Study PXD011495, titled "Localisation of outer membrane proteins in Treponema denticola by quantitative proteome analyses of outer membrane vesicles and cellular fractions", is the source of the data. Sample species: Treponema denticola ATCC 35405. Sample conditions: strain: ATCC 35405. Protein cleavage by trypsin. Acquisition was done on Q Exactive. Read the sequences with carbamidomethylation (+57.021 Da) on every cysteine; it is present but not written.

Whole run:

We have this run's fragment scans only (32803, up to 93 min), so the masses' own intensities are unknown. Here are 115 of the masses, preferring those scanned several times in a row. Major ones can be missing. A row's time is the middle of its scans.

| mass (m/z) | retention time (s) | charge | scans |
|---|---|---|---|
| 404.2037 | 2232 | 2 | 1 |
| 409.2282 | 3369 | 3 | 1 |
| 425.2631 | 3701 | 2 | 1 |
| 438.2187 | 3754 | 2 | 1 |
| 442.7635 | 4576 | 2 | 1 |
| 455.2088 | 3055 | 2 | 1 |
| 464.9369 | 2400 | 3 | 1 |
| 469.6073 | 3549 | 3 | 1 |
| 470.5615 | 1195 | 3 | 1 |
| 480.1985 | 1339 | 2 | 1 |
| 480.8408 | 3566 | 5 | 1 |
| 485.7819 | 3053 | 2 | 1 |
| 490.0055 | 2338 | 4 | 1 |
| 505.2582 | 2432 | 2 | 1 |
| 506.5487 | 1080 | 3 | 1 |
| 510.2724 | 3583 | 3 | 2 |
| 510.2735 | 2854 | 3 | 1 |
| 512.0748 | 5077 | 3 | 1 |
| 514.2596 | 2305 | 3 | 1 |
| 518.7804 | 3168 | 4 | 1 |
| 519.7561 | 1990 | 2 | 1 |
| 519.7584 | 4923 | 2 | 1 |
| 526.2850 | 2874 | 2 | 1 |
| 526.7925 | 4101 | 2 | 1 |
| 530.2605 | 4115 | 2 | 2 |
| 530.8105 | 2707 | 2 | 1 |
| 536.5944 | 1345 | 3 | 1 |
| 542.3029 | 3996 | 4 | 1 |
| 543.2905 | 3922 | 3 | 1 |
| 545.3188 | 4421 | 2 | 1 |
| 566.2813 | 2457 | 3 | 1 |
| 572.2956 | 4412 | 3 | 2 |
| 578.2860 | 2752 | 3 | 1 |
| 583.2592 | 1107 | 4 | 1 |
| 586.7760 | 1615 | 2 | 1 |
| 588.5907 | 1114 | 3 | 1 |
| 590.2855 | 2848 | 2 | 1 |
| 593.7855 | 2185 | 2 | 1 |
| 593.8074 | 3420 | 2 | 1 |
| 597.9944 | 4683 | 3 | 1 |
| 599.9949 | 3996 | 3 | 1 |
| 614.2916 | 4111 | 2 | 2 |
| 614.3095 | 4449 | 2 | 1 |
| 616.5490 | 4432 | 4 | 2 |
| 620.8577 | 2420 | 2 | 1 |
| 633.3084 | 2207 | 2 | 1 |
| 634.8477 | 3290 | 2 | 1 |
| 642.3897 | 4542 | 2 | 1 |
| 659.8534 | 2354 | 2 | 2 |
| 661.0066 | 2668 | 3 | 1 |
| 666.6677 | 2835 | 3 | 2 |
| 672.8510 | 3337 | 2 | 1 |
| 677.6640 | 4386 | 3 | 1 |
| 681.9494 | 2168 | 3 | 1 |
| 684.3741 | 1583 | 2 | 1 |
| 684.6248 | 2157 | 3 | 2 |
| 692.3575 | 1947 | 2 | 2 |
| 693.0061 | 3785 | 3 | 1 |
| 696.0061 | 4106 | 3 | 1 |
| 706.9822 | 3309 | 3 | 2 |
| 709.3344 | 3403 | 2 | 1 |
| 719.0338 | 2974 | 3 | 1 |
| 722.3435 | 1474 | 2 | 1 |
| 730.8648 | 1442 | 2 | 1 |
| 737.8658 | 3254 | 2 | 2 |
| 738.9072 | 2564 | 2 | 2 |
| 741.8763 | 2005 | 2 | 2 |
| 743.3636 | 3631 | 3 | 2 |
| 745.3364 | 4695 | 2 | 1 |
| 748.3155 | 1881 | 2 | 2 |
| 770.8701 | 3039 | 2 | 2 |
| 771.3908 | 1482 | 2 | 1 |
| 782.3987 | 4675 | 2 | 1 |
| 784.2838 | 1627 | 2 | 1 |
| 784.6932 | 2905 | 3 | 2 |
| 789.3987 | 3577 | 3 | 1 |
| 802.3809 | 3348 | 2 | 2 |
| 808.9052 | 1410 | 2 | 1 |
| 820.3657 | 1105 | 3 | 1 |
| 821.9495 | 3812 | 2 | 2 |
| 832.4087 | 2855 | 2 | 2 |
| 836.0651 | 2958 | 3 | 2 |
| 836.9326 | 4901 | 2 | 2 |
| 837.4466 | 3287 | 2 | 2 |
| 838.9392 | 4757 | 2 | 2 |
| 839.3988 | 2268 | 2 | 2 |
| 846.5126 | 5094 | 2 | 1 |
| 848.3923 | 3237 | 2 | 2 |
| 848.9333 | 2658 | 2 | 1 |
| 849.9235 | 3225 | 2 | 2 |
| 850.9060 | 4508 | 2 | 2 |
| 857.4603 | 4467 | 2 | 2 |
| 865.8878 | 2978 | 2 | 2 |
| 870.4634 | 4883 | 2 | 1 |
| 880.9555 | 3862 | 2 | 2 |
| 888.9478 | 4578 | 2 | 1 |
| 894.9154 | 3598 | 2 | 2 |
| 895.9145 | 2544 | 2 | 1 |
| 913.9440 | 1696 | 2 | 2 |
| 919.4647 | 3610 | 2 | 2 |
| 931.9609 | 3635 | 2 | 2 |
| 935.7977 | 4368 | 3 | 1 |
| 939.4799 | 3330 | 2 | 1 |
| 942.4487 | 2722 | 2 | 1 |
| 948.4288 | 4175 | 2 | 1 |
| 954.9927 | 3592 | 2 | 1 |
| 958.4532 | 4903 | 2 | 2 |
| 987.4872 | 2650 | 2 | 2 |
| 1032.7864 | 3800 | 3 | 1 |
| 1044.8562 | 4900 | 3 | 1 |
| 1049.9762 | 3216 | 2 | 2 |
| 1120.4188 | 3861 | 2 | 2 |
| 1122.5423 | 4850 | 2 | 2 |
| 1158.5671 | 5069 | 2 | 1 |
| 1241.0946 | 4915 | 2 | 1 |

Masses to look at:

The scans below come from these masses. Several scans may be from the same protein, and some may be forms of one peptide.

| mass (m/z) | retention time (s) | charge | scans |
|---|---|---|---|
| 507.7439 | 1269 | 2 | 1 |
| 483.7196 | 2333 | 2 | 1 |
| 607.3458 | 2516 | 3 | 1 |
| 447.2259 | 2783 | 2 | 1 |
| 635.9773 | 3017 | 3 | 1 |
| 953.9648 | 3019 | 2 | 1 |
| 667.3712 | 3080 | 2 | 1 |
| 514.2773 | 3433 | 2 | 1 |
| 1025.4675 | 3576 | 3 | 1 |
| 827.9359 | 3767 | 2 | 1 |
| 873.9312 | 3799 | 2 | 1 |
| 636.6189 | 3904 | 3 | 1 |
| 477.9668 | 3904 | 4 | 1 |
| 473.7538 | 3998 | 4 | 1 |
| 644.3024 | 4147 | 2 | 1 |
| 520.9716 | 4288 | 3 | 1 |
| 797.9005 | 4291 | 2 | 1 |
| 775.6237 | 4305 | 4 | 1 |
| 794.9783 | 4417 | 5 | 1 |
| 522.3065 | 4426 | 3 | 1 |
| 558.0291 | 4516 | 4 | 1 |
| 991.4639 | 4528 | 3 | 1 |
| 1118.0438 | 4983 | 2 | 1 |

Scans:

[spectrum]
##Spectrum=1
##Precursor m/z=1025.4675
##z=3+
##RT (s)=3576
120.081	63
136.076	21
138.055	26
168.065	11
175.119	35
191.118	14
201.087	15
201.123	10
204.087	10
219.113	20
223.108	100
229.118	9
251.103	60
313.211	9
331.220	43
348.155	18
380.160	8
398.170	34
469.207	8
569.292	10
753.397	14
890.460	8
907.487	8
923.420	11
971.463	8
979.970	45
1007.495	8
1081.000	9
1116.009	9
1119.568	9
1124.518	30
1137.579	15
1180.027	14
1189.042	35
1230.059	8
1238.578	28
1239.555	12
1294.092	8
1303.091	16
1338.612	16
Candidate: SYFAEVESSDISAQYGSDTEHPLNDRR with an M+1 precursor (0.99)
Source protein: Mechanosensitive ion channel family protein (TDE_2323, Q73K96)
Ions assigned: 175.119 is y1, 331.220 is y2, 907.487 is y7, 1137.579 is y9, 569.292 is y9²⁺, 923.420 is y16²⁺, 979.970 is y17²⁺, 1081.000 is y19²⁺, 1124.518 is y20²⁺, 1189.042 is y21²⁺, 1238.578 is y22²⁺, 1303.091 is y23²⁺, 1338.612 is y24²⁺, 251.103 is b2, 398.170 is b3, 469.207 is b4, 313.211 is y2-H2O, 753.397 is y6-NH3, 890.460 is y7-NH3, 1119.568 is y9-H2O, 971.463 is y17-NH3²⁺, 1116.009 is y20-NH3²⁺, 1180.027 is y21-H2O²⁺, 1230.059 is y22-NH3²⁺, 1294.092 is y23-H2O²⁺, 380.160 is b3-H2O, 223.108 is a2, 191.118 is internal-FA-CO, 201.087 is internal-AE, 201.123 is internal-IS, 219.113 is internal-FA, 229.118 is internal-EV, 348.155 is internal-FAE, 120.081 is immonium F, 136.076 is immonium Y

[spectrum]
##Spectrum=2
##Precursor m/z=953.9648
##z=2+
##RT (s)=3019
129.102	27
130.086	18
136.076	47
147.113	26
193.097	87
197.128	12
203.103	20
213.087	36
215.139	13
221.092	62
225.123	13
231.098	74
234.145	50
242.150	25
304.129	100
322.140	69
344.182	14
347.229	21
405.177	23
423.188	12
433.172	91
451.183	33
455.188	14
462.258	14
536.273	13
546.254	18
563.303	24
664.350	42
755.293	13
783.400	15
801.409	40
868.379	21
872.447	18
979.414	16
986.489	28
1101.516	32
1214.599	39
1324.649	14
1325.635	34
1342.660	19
Candidate: GYTEIQLDNAHTTDLSK with an M+1 precursor (0.99)
Source protein: Lipoprotein, putative (TDE_0015, Q73RS0)
Ions assigned: 147.113 is y1, 234.145 is y2, 347.229 is y3, 462.258 is y4, 563.303 is y5, 664.350 is y6, 801.409 is y7, 872.447 is y8, 986.489 is y9, 1101.516 is y10, 1214.599 is y11, 1342.660 is y12, 221.092 is b2, 322.140 is b3, 451.183 is b4, 129.102 is y1-H2O, 130.086 is y1-NH3, 783.400 is y7-H2O, 1324.649 is y12-H2O, 304.129 is b3-H2O, 433.172 is b4-H2O, 546.254 is b5-H2O, 193.097 is a2, 423.188 is a4, 203.103 is internal-TT, 213.087 is internal-TE-H2O, 231.098 is internal-TE, 242.150 is internal-IQ, 344.182 is internal-TEI, 455.188 is internal-HTTD, 136.076 is immonium Y

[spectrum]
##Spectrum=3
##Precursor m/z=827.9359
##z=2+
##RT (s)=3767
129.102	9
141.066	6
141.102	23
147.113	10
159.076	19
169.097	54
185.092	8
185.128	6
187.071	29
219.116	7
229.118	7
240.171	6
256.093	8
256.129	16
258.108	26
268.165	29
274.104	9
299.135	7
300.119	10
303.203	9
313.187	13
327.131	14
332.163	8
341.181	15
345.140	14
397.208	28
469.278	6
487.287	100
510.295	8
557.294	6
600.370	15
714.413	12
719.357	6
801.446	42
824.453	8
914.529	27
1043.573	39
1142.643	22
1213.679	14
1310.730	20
Candidate: ADASPAVEISNLPSGVK (0.99)
Source protein: Lipoprotein, putative (TDE_0015, Q73RS0)
Ions assigned: 147.113 is y1, 303.203 is y3, 487.287 is y5, 600.370 is y6, 714.413 is y7, 801.446 is y8, 914.529 is y9, 1043.573 is y10, 1142.643 is y11, 1213.679 is y12, 1310.730 is y13, 187.071 is b2, 258.108 is b3, 345.140 is b4, 129.102 is y1-H2O, 469.278 is y5-H2O, 327.131 is b4-H2O, 159.076 is a2, 141.102 is internal-PA-CO, 169.097 is internal-PA, 185.092 is internal-SP, 229.118 is internal-VE, 256.093 is internal-DAS-H2O, 256.129 is internal-ASP, 268.165 is internal-PAV, 274.104 is internal-DAS, 341.181 is internal-PSGV, 397.208 is internal-PAVE, 510.295 is internal-PAVEI

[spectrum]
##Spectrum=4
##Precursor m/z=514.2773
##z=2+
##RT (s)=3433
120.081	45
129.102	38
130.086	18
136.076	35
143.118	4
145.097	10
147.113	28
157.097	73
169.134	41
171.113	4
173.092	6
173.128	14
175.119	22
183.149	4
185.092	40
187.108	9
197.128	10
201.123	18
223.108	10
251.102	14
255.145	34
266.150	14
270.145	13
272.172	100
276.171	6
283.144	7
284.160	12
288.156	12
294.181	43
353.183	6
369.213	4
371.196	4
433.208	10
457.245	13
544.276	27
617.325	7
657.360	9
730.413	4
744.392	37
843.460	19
Candidate: SPVSISYFK (0.99)
Source protein: Lipoprotein, putative (TDE_0015, Q73RS0)
Ions assigned: 147.113 is y1, 294.181 is y2, 457.245 is y3, 544.276 is y4, 657.360 is y5, 744.392 is y6, 843.460 is y7, 185.092 is b2, 284.160 is b3, 371.196 is b4, 129.102 is y1-H2O, 130.086 is y1-NH3, 276.171 is y2-H2O, 266.150 is b3-H2O, 353.183 is b4-H2O, 157.097 is a2, 169.134 is internal-PV-CO, 173.128 is internal-SI-CO, 187.108 is internal-VS, 197.128 is internal-PV, 201.123 is internal-SI, 223.108 is internal-SY-CO, 251.102 is internal-SY, 270.145 is internal-SIS-H2O, 288.156 is internal-SIS, 120.081 is immonium F, 136.076 is immonium Y

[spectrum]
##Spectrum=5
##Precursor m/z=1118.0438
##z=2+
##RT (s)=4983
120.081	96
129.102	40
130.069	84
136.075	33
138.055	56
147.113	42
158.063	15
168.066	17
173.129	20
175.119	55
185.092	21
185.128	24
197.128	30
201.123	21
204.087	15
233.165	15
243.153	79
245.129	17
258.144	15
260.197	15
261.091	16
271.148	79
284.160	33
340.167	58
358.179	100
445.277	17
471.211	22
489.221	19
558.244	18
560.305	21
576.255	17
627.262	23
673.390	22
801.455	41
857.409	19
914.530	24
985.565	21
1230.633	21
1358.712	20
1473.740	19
Candidate: none found

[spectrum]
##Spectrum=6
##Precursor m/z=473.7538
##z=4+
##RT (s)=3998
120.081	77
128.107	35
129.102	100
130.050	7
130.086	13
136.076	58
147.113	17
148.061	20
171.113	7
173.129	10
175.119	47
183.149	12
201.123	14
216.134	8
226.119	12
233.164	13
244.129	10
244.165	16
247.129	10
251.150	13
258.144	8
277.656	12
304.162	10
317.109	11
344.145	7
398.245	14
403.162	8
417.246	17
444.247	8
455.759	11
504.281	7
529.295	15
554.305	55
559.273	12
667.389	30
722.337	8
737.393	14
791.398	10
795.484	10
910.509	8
Candidate: SKLDDYIFDKIHIER (0.99)
Source protein: Mechanosensitive ion channel family protein (TDE_2323, Q73K96)
Ions assigned: 175.119 is y1, 304.162 is y2, 417.246 is y3, 554.305 is y4, 277.656 is y4²⁺, 667.389 is y5, 795.484 is y6, 398.245 is y6²⁺, 910.509 is y7, 455.759 is y7²⁺, 529.295 is y8²⁺, 216.134 is b2, 444.247 is b4, 559.273 is b5, 722.337 is b6, 244.129 is internal-DK, 251.150 is internal-IH, 344.145 is internal-LDD, 504.281 is internal-IFDK, 120.081 is immonium F, 136.076 is immonium Y

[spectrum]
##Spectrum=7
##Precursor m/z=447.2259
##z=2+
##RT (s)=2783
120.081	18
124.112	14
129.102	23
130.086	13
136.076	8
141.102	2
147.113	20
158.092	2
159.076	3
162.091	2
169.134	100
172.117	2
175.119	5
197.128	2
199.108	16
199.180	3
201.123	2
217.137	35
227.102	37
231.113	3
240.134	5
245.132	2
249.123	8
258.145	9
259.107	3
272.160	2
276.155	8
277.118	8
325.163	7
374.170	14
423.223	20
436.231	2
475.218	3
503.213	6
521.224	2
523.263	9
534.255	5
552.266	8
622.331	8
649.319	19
Candidate: LMPEFEK (0.99)
Source protein: Peroxiredoxin (TDE_0011, Q73RS4)
Ions assigned: 147.113 is y1, 276.155 is y2, 423.223 is y3, 552.266 is y4, 649.319 is y5, 325.163 is y5²⁺, 245.132 is b2, 129.102 is y1-H2O, 130.086 is y1-NH3, 258.145 is y2-H2O, 534.255 is y4-H2O, 217.137 is a2, 374.170 is internal-PEF, 503.213 is internal-PEFE, 120.081 is immonium F
Probably co-isolated: TGIVSGFGR, 2+, precursor 447.25. Ions: 159.076 is b2, 175.119 is y1, 272.160 is b3, 436.231 is y4, 523.263 is y5, 622.331 is y6

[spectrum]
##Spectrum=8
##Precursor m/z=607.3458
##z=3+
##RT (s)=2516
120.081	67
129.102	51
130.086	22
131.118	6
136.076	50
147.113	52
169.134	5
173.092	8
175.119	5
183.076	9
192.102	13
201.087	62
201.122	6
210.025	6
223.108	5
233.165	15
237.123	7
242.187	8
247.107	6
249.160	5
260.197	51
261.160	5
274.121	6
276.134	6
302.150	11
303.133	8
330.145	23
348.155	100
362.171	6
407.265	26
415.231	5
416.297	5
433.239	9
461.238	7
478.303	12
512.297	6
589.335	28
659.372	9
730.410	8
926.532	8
Candidate: unknown

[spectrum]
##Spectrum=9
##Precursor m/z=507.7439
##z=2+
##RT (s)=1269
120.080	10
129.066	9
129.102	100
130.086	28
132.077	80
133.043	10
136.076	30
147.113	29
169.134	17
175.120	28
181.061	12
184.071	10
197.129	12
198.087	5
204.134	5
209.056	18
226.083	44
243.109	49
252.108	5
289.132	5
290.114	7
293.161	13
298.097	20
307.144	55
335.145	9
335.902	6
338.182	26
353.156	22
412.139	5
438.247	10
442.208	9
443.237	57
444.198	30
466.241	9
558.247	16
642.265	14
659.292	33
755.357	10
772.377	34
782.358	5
Candidate: no confident match

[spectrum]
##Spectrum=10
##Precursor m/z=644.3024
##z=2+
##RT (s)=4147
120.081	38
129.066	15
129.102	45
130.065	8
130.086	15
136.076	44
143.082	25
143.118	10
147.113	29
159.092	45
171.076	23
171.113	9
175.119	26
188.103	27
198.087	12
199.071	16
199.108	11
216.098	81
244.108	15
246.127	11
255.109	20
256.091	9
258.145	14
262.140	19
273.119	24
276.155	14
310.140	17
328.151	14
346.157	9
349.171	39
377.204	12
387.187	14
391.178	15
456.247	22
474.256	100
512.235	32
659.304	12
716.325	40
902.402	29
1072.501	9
Candidate: NTGLWGFYSDK (0.99)
Source protein: Lipoprotein, putative (TDE_0015, Q73RS0)
Ions assigned: 147.113 is y1, 262.140 is y2, 349.171 is y3, 512.235 is y4, 659.304 is y5, 716.325 is y6, 902.402 is y7, 1072.501 is y9, 216.098 is b2, 273.119 is b3, 129.102 is y1-H2O, 130.086 is y1-NH3, 198.087 is b2-H2O, 199.071 is b2-NH3, 255.109 is b3-H2O, 256.091 is b3-NH3, 188.103 is a2, 143.118 is internal-GL-CO, 171.113 is internal-GL, 244.108 is internal-WG, 391.178 is internal-WGF, 120.081 is immonium F, 136.076 is immonium Y, 159.092 is immonium W

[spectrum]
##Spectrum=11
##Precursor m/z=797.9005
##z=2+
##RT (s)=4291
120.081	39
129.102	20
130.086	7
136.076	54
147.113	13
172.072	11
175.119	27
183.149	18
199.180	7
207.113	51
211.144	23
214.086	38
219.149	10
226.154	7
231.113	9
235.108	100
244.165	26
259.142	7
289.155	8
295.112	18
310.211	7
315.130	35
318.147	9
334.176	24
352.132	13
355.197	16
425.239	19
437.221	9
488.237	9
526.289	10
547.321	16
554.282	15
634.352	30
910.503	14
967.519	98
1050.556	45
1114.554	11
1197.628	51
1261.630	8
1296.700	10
Candidate: YAVFM(ox)GIYSGTITR (0.99)
Source protein: Lipoprotein, putative (TDE_0015, Q73RS0)
Ions assigned: 175.119 is y1, 547.321 is y5, 634.352 is y6, 910.503 is y8, 967.519 is y9, 1114.554 is y10, 1261.630 is y11, 235.108 is b2, 334.176 is b3, 259.142 is y2-NH3, 1050.556 is y10-CH4SO, 1197.628 is y11-CH4SO, 1296.700 is y12-CH4SO, 207.113 is a2, 295.112 is internal-FM(ox), 318.147 is internal-M(ox)GI, 352.132 is internal-FM(ox)G, 120.081 is immonium F, 136.076 is immonium Y

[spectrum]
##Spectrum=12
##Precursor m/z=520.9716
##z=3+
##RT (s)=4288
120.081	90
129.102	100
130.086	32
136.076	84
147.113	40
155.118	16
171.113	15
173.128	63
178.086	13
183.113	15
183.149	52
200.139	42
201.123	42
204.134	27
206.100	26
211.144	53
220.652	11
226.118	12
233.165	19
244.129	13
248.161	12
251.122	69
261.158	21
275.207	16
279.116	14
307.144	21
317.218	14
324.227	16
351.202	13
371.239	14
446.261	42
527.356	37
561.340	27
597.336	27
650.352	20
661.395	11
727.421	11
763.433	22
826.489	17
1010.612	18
Candidate: no peptide assigned

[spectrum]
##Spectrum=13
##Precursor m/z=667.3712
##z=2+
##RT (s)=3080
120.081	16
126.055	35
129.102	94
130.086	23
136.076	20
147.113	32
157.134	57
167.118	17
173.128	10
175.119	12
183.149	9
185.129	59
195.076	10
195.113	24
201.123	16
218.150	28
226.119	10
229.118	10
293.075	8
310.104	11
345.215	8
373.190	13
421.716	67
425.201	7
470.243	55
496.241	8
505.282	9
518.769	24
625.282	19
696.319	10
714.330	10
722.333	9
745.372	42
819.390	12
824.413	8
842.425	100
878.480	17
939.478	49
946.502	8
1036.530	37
Candidate: AIIPPPPTEAEAK (0.99)
Source protein: Peroxiredoxin (TDE_0011, Q73RS4)
Ions assigned: 147.113 is y1, 218.150 is y2, 745.372 is y7, 373.190 is y7²⁺, 842.425 is y8, 421.716 is y8²⁺, 939.478 is y9, 470.243 is y9²⁺, 1036.530 is y10, 518.769 is y10²⁺, 185.129 is b2, 129.102 is y1-H2O, 130.086 is y1-NH3, 201.123 is y2-NH3, 824.413 is y8-H2O, 167.118 is b2-H2O, 157.134 is a2, 195.113 is internal-PP, 425.201 is internal-PPTE, 496.241 is internal-PPTEA, 625.282 is internal-PPTEAE

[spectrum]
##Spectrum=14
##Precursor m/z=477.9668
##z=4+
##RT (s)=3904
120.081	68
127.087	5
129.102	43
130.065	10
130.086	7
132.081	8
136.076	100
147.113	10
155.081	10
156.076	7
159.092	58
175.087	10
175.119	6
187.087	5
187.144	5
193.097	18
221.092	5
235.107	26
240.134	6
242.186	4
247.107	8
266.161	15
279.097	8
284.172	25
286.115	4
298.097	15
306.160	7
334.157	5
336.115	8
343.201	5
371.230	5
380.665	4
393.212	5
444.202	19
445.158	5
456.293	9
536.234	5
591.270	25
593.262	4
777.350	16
Candidate: LKEYDGYDFWFCHK with an M+1 precursor (0.99)
Source protein: Peroxiredoxin (TDE_0011, Q73RS4)
Ions assigned: 147.113 is y1, 284.172 is y2, 444.202 is y3, 591.270 is y4, 777.350 is y5, 242.186 is b2, 371.230 is b3, 129.102 is y1-H2O, 130.086 is y1-NH3, 266.161 is y2-H2O, 380.665 is y5-NH3²⁺, 193.097 is internal-GY-CO, 221.092 is internal-GY, 279.097 is internal-YD, 298.097 is internal-CH, 306.160 is internal-FW-CO, 334.157 is internal-FW, 536.234 is internal-KEYD, 120.081 is immonium F, 136.076 is immonium Y, 159.092 is immonium W

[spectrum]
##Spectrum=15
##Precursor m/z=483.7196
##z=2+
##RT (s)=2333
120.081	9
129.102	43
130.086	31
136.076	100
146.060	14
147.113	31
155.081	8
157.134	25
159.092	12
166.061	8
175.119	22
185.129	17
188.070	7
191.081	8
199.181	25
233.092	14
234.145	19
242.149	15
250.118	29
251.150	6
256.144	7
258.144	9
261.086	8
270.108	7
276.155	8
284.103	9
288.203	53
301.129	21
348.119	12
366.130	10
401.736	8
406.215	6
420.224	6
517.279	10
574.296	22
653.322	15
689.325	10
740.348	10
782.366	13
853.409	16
Candidate: NYDGPWSK (0.99)
Source protein: Lipoprotein, putative (TDE_0015, Q73RS0)
Ions assigned: 147.113 is y1, 234.145 is y2, 420.224 is y3, 517.279 is y4, 574.296 is y5, 689.325 is y6, 129.102 is y1-H2O, 130.086 is y1-NH3, 261.086 is b2-NH3, 250.118 is a2, 270.108 is internal-DGP, 136.076 is immonium Y, 159.092 is immonium W

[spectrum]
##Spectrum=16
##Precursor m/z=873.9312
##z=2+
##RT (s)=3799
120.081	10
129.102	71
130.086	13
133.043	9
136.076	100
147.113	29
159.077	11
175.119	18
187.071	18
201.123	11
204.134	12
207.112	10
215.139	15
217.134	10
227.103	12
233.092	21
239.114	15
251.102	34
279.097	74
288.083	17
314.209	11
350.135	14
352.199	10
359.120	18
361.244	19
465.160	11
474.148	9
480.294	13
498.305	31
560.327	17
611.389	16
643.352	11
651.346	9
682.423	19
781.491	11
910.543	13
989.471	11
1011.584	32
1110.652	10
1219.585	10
Candidate: YDADGDVTEVALHTIK (0.99)
Source protein: Mechanosensitive ion channel family protein (TDE_2323, Q73K96)
Ions assigned: 147.113 is y1, 361.244 is y3, 498.305 is y4, 611.389 is y5, 682.423 is y6, 781.491 is y7, 910.543 is y8, 1011.584 is y9, 1110.652 is y10, 279.097 is b2, 350.135 is b3, 465.160 is b4, 129.102 is y1-H2O, 130.086 is y1-NH3, 480.294 is y4-H2O, 251.102 is a2, 159.077 is internal-DA-CO, 187.071 is internal-DA, 201.123 is internal-VT, 215.139 is internal-TI, 239.114 is internal-HT, 288.083 is internal-DGD, 352.199 is internal-LHT, 359.120 is internal-DADG, 136.076 is immonium Y

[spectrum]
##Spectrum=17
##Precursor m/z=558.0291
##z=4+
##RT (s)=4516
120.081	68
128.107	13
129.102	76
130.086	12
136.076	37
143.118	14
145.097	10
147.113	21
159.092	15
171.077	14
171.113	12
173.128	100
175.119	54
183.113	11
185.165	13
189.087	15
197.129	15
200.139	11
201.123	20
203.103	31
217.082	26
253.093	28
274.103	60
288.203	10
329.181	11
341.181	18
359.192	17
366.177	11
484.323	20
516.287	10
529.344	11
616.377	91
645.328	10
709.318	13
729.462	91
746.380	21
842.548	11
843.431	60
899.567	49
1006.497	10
Candidate: SIDDILHDWKYPTENNLR (0.90)
Source protein: DNA processing protein DprA, putative (TDE_1207, Q73NE6)
Ions assigned: 175.119 is y1, 288.203 is y2, 516.287 is y4, 645.328 is y5, 746.380 is y6, 843.431 is y7, 1006.497 is y8, 201.123 is b2, 183.113 is b2-H2O, 173.128 is a2, 366.177 is internal-LHD, 136.076 is immonium Y, 159.092 is immonium W

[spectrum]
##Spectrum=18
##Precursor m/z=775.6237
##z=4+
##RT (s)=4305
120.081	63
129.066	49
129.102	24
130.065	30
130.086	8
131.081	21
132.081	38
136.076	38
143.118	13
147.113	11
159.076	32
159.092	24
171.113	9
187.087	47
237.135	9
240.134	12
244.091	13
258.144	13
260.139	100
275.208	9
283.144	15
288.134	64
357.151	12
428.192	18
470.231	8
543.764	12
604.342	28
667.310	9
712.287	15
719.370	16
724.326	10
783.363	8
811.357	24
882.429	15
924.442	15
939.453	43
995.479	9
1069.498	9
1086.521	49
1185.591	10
Candidate: TWSAVSGSDDIHVIAGDTTVFGYDSNQKK with an M+1 precursor (0.90)
Source protein: Lipoprotein, putative (TDE_0015, Q73RS0)
Ions assigned: 147.113 is y1, 275.208 is y2, 604.342 is y5, 719.370 is y6, 882.429 is y7, 939.453 is y8, 470.231 is y8²⁺, 1086.521 is y9, 543.764 is y9²⁺, 1185.591 is y10, 288.134 is b2, 129.102 is y1-H2O, 130.086 is y1-NH3, 1069.498 is y9-NH3, 428.192 is b4-H2O, 260.139 is a2, 129.066 is internal-AG, 131.081 is internal-SA-CO, 143.118 is internal-AV-CO, 159.076 is internal-SA, 171.113 is internal-AV, 237.135 is internal-HV, 240.134 is internal-SAV-H2O, 244.091 is internal-AGD, 258.144 is internal-SAV, 120.081 is immonium F, 136.076 is immonium Y, 159.092 is immonium W

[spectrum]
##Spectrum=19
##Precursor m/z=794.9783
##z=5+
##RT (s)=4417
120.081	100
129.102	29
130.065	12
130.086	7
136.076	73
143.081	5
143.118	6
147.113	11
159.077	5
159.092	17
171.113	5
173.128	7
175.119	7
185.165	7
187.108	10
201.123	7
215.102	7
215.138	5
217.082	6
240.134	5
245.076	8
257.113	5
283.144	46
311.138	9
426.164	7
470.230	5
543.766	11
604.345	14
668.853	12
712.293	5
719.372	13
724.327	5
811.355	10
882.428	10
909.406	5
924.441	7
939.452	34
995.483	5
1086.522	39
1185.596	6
Candidate: FYDESTKTWSAVSGSDDIHVIAGDTTVFGYDSNQKK with an M+2 precursor (0.90)
Source protein: Lipoprotein, putative (TDE_0015, Q73RS0)
Ions assigned: 147.113 is y1, 604.345 is y5, 719.372 is y6, 882.428 is y7, 939.452 is y8, 470.230 is y8²⁺, 1086.522 is y9, 543.766 is y9²⁺, 1185.596 is y10, 311.138 is b2, 426.164 is b3, 129.102 is y1-H2O, 130.086 is y1-NH3, 283.144 is a2, 143.118 is internal-AV-CO, 159.077 is internal-SA, 171.113 is internal-AV, 173.128 is internal-TV-CO, 187.108 is internal-VS, 201.123 is internal-TV, 217.082 is internal-ES, 245.076 is internal-DE, 120.081 is immonium F, 136.076 is immonium Y, 159.092 is immonium W

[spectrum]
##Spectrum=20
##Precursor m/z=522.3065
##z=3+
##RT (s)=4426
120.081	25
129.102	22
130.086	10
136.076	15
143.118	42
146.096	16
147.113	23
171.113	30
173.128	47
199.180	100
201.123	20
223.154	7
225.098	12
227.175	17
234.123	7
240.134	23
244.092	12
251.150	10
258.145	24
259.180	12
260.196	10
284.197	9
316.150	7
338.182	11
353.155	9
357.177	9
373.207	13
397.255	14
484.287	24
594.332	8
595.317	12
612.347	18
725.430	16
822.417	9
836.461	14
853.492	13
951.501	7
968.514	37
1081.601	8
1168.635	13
Candidate: LIGLSIDQIQSHLK (0.99)
Source protein: Peroxiredoxin (TDE_0011, Q73RS4)
Ions assigned: 147.113 is y1, 260.196 is y2, 397.255 is y3, 484.287 is y4, 612.347 is y5, 725.430 is y6, 853.492 is y7, 968.514 is y8, 1081.601 is y9, 227.175 is b2, 284.197 is b3, 129.102 is y1-H2O, 130.086 is y1-NH3, 594.332 is y5-H2O, 595.317 is y5-NH3, 836.461 is y7-NH3, 199.180 is a2, 143.118 is internal-IG-CO, 171.113 is internal-IG, 173.128 is internal-LS-CO, 201.123 is internal-LS, 223.154 is internal-HL-CO, 225.098 is internal-SH, 240.134 is internal-GLS-H2O, 244.092 is internal-DQ, 251.150 is internal-HL, 258.145 is internal-GLS, 316.150 is internal-SID, 338.182 is internal-SHL, 353.155 is internal-QSH, 357.177 is internal-IDQ

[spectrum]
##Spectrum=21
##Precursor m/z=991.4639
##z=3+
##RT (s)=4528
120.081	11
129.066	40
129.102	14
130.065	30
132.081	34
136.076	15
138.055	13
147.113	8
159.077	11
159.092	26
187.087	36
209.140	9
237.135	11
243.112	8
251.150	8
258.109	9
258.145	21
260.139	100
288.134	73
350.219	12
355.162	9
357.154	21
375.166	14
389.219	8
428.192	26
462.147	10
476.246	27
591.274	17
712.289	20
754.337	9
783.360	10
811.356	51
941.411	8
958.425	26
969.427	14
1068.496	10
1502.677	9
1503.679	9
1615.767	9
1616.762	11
Candidate: TWSAVSGSDDIHVIAGDTTVFGYDSNQK with an M+2 precursor (0.90)
Source protein: Lipoprotein, putative (TDE_0015, Q73RS0)
Ions assigned: 147.113 is y1, 389.219 is y3, 476.246 is y4, 591.274 is y5, 754.337 is y6, 811.356 is y7, 958.425 is y8, 1502.677 is y14, 1615.767 is y15, 288.134 is b2, 375.166 is b3, 129.102 is y1-H2O, 258.145 is y2-NH3, 357.154 is b3-H2O, 428.192 is b4-H2O, 260.139 is a2, 129.066 is internal-AG, 159.077 is internal-SA, 209.140 is internal-HV-CO, 237.135 is internal-HV, 251.150 is internal-IH, 350.219 is internal-IHV, 120.081 is immonium F, 136.076 is immonium Y, 159.092 is immonium W, 1503.679 is y14 M+1, 1616.762 is y15 M+1

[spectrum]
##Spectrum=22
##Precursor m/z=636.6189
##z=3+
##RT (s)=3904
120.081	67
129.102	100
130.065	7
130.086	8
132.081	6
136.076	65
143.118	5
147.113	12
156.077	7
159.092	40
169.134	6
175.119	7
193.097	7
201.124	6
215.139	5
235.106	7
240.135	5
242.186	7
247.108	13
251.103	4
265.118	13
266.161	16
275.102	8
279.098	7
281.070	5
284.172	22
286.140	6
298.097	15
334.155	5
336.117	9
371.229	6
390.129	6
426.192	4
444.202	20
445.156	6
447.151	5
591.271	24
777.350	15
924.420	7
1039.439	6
Candidate: LKEYDGYDFWFCHK (0.99)
Source protein: Peroxiredoxin (TDE_0011, Q73RS4)
Ions assigned: 147.113 is y1, 284.172 is y2, 444.202 is y3, 591.271 is y4, 777.350 is y5, 924.420 is y6, 1039.439 is y7, 242.186 is b2, 371.229 is b3, 129.102 is y1-H2O, 130.086 is y1-NH3, 266.161 is y2-H2O, 426.192 is y3-H2O, 251.103 is internal-YD-CO, 279.098 is internal-YD, 298.097 is internal-CH, 334.155 is internal-FW, 336.117 is internal-YDG, 120.081 is immonium F, 136.076 is immonium Y, 159.092 is immonium W

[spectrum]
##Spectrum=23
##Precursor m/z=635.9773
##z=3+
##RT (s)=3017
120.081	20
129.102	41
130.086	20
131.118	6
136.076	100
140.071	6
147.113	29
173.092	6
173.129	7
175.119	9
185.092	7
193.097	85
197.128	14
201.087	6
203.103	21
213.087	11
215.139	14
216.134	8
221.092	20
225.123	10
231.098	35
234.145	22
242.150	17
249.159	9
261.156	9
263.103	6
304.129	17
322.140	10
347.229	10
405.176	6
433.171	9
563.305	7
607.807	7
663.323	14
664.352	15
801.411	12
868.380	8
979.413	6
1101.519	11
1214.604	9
Candidate: GYTEIQLDNAHTTDLSK (0.99)
Source protein: Lipoprotein, putative (TDE_0015, Q73RS0)
Ions assigned: 147.113 is y1, 234.145 is y2, 347.229 is y3, 563.305 is y5, 664.352 is y6, 801.411 is y7, 1101.519 is y10, 1214.604 is y11, 607.807 is y11²⁺, 221.092 is b2, 322.140 is b3, 129.102 is y1-H2O, 130.086 is y1-NH3, 216.134 is y2-H2O, 663.323 is y12-NH3²⁺, 304.129 is b3-H2O, 433.171 is b4-H2O, 193.097 is a2, 185.092 is internal-TT-H2O, 203.103 is internal-TT, 213.087 is internal-TE-H2O, 231.098 is internal-TE, 242.150 is internal-IQ, 136.076 is immonium Y

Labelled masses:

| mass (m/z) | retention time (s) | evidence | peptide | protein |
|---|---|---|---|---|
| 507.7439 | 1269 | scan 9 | unassigned | - |
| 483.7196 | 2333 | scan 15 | NYDGPWSK | Lipoprotein, putative (Q73RS0) |
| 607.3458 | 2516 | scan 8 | unassigned | - |
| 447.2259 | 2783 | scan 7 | LMPEFEK | TDE_0011 |
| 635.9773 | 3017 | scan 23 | GYTEIQLDNAHTTDLSK | Lipoprotein, putative (Q73RS0) |
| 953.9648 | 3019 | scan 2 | GYTEIQLDNAHTTDLSK with an M+1 precursor | Lipoprotein, putative (Q73RS0) |
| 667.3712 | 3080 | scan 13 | AIIPPPPTEAEAK | TDE_0011 |
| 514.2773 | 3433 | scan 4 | SPVSISYFK | Lipoprotein, putative (Q73RS0) |
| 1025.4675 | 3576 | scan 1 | SYFAEVESSDISAQYGSDTEHPLNDRR with an M+1 precursor | Mechanosensitive ion channel family protein (Q73K96) |
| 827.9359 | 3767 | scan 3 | ADASPAVEISNLPSGVK | Lipoprotein, putative (Q73RS0) |
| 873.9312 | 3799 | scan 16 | YDADGDVTEVALHTIK | Mechanosensitive ion channel family protein (Q73K96) |
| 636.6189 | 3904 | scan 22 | LKEYDGYDFWFCHK | TDE_0011 |
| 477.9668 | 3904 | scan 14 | LKEYDGYDFWFCHK with an M+1 precursor | TDE_0011 |
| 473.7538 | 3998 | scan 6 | SKLDDYIFDKIHIER | Mechanosensitive ion channel family protein (Q73K96) |
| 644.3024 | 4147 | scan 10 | NTGLWGFYSDK | Lipoprotein, putative (Q73RS0) |
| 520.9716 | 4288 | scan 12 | unassigned | - |
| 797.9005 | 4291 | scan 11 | YAVFM(ox)GIYSGTITR | Lipoprotein, putative (Q73RS0) |
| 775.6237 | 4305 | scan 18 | TWSAVSGSDDIHVIAGDTTVFGYDSNQKK with an M+1 precursor | Lipoprotein, putative (Q73RS0) |
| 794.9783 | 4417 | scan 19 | FYDESTKTWSAVSGSDDIHVIAGDTTVFGYDSNQKK with an M+2 precursor | Lipoprotein, putative (Q73RS0) |
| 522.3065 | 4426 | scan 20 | LIGLSIDQIQSHLK | TDE_0011 |
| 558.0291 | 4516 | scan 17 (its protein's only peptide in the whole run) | SIDDILHDWKYPTENNLR | DNA processing protein DprA, putative (Q73NE6) (rests on one peptide) |
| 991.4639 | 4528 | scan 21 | TWSAVSGSDDIHVIAGDTTVFGYDSNQK with an M+2 precursor | Lipoprotein, putative (Q73RS0) |
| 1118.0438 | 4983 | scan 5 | unassigned | - |

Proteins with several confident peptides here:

- Scans 1, 6 and 16: 3 peptides of Mechanosensitive ion channel family protein (TDE_2323, Q73K96). These scans cover residues 59-73, 211-226 and 291-317 of its 406 residues.
- Scans 2, 3, 4, 10, 11, 15, 18, 19, 21 and 23: 9 peptides of Lipoprotein, putative (TDE_0015, Q73RS0). These scans cover residues 69-76, 104-139, 180-196, 232-240, 252-268 and 314-338 of its 345 residues.
- Scans 7, 13, 14, 20 and 22: 4 peptides of Peroxiredoxin (TDE_0011, Q73RS4). These scans cover residues 54-60, 65-78, 178-190 and 193-206 of its 208 residues.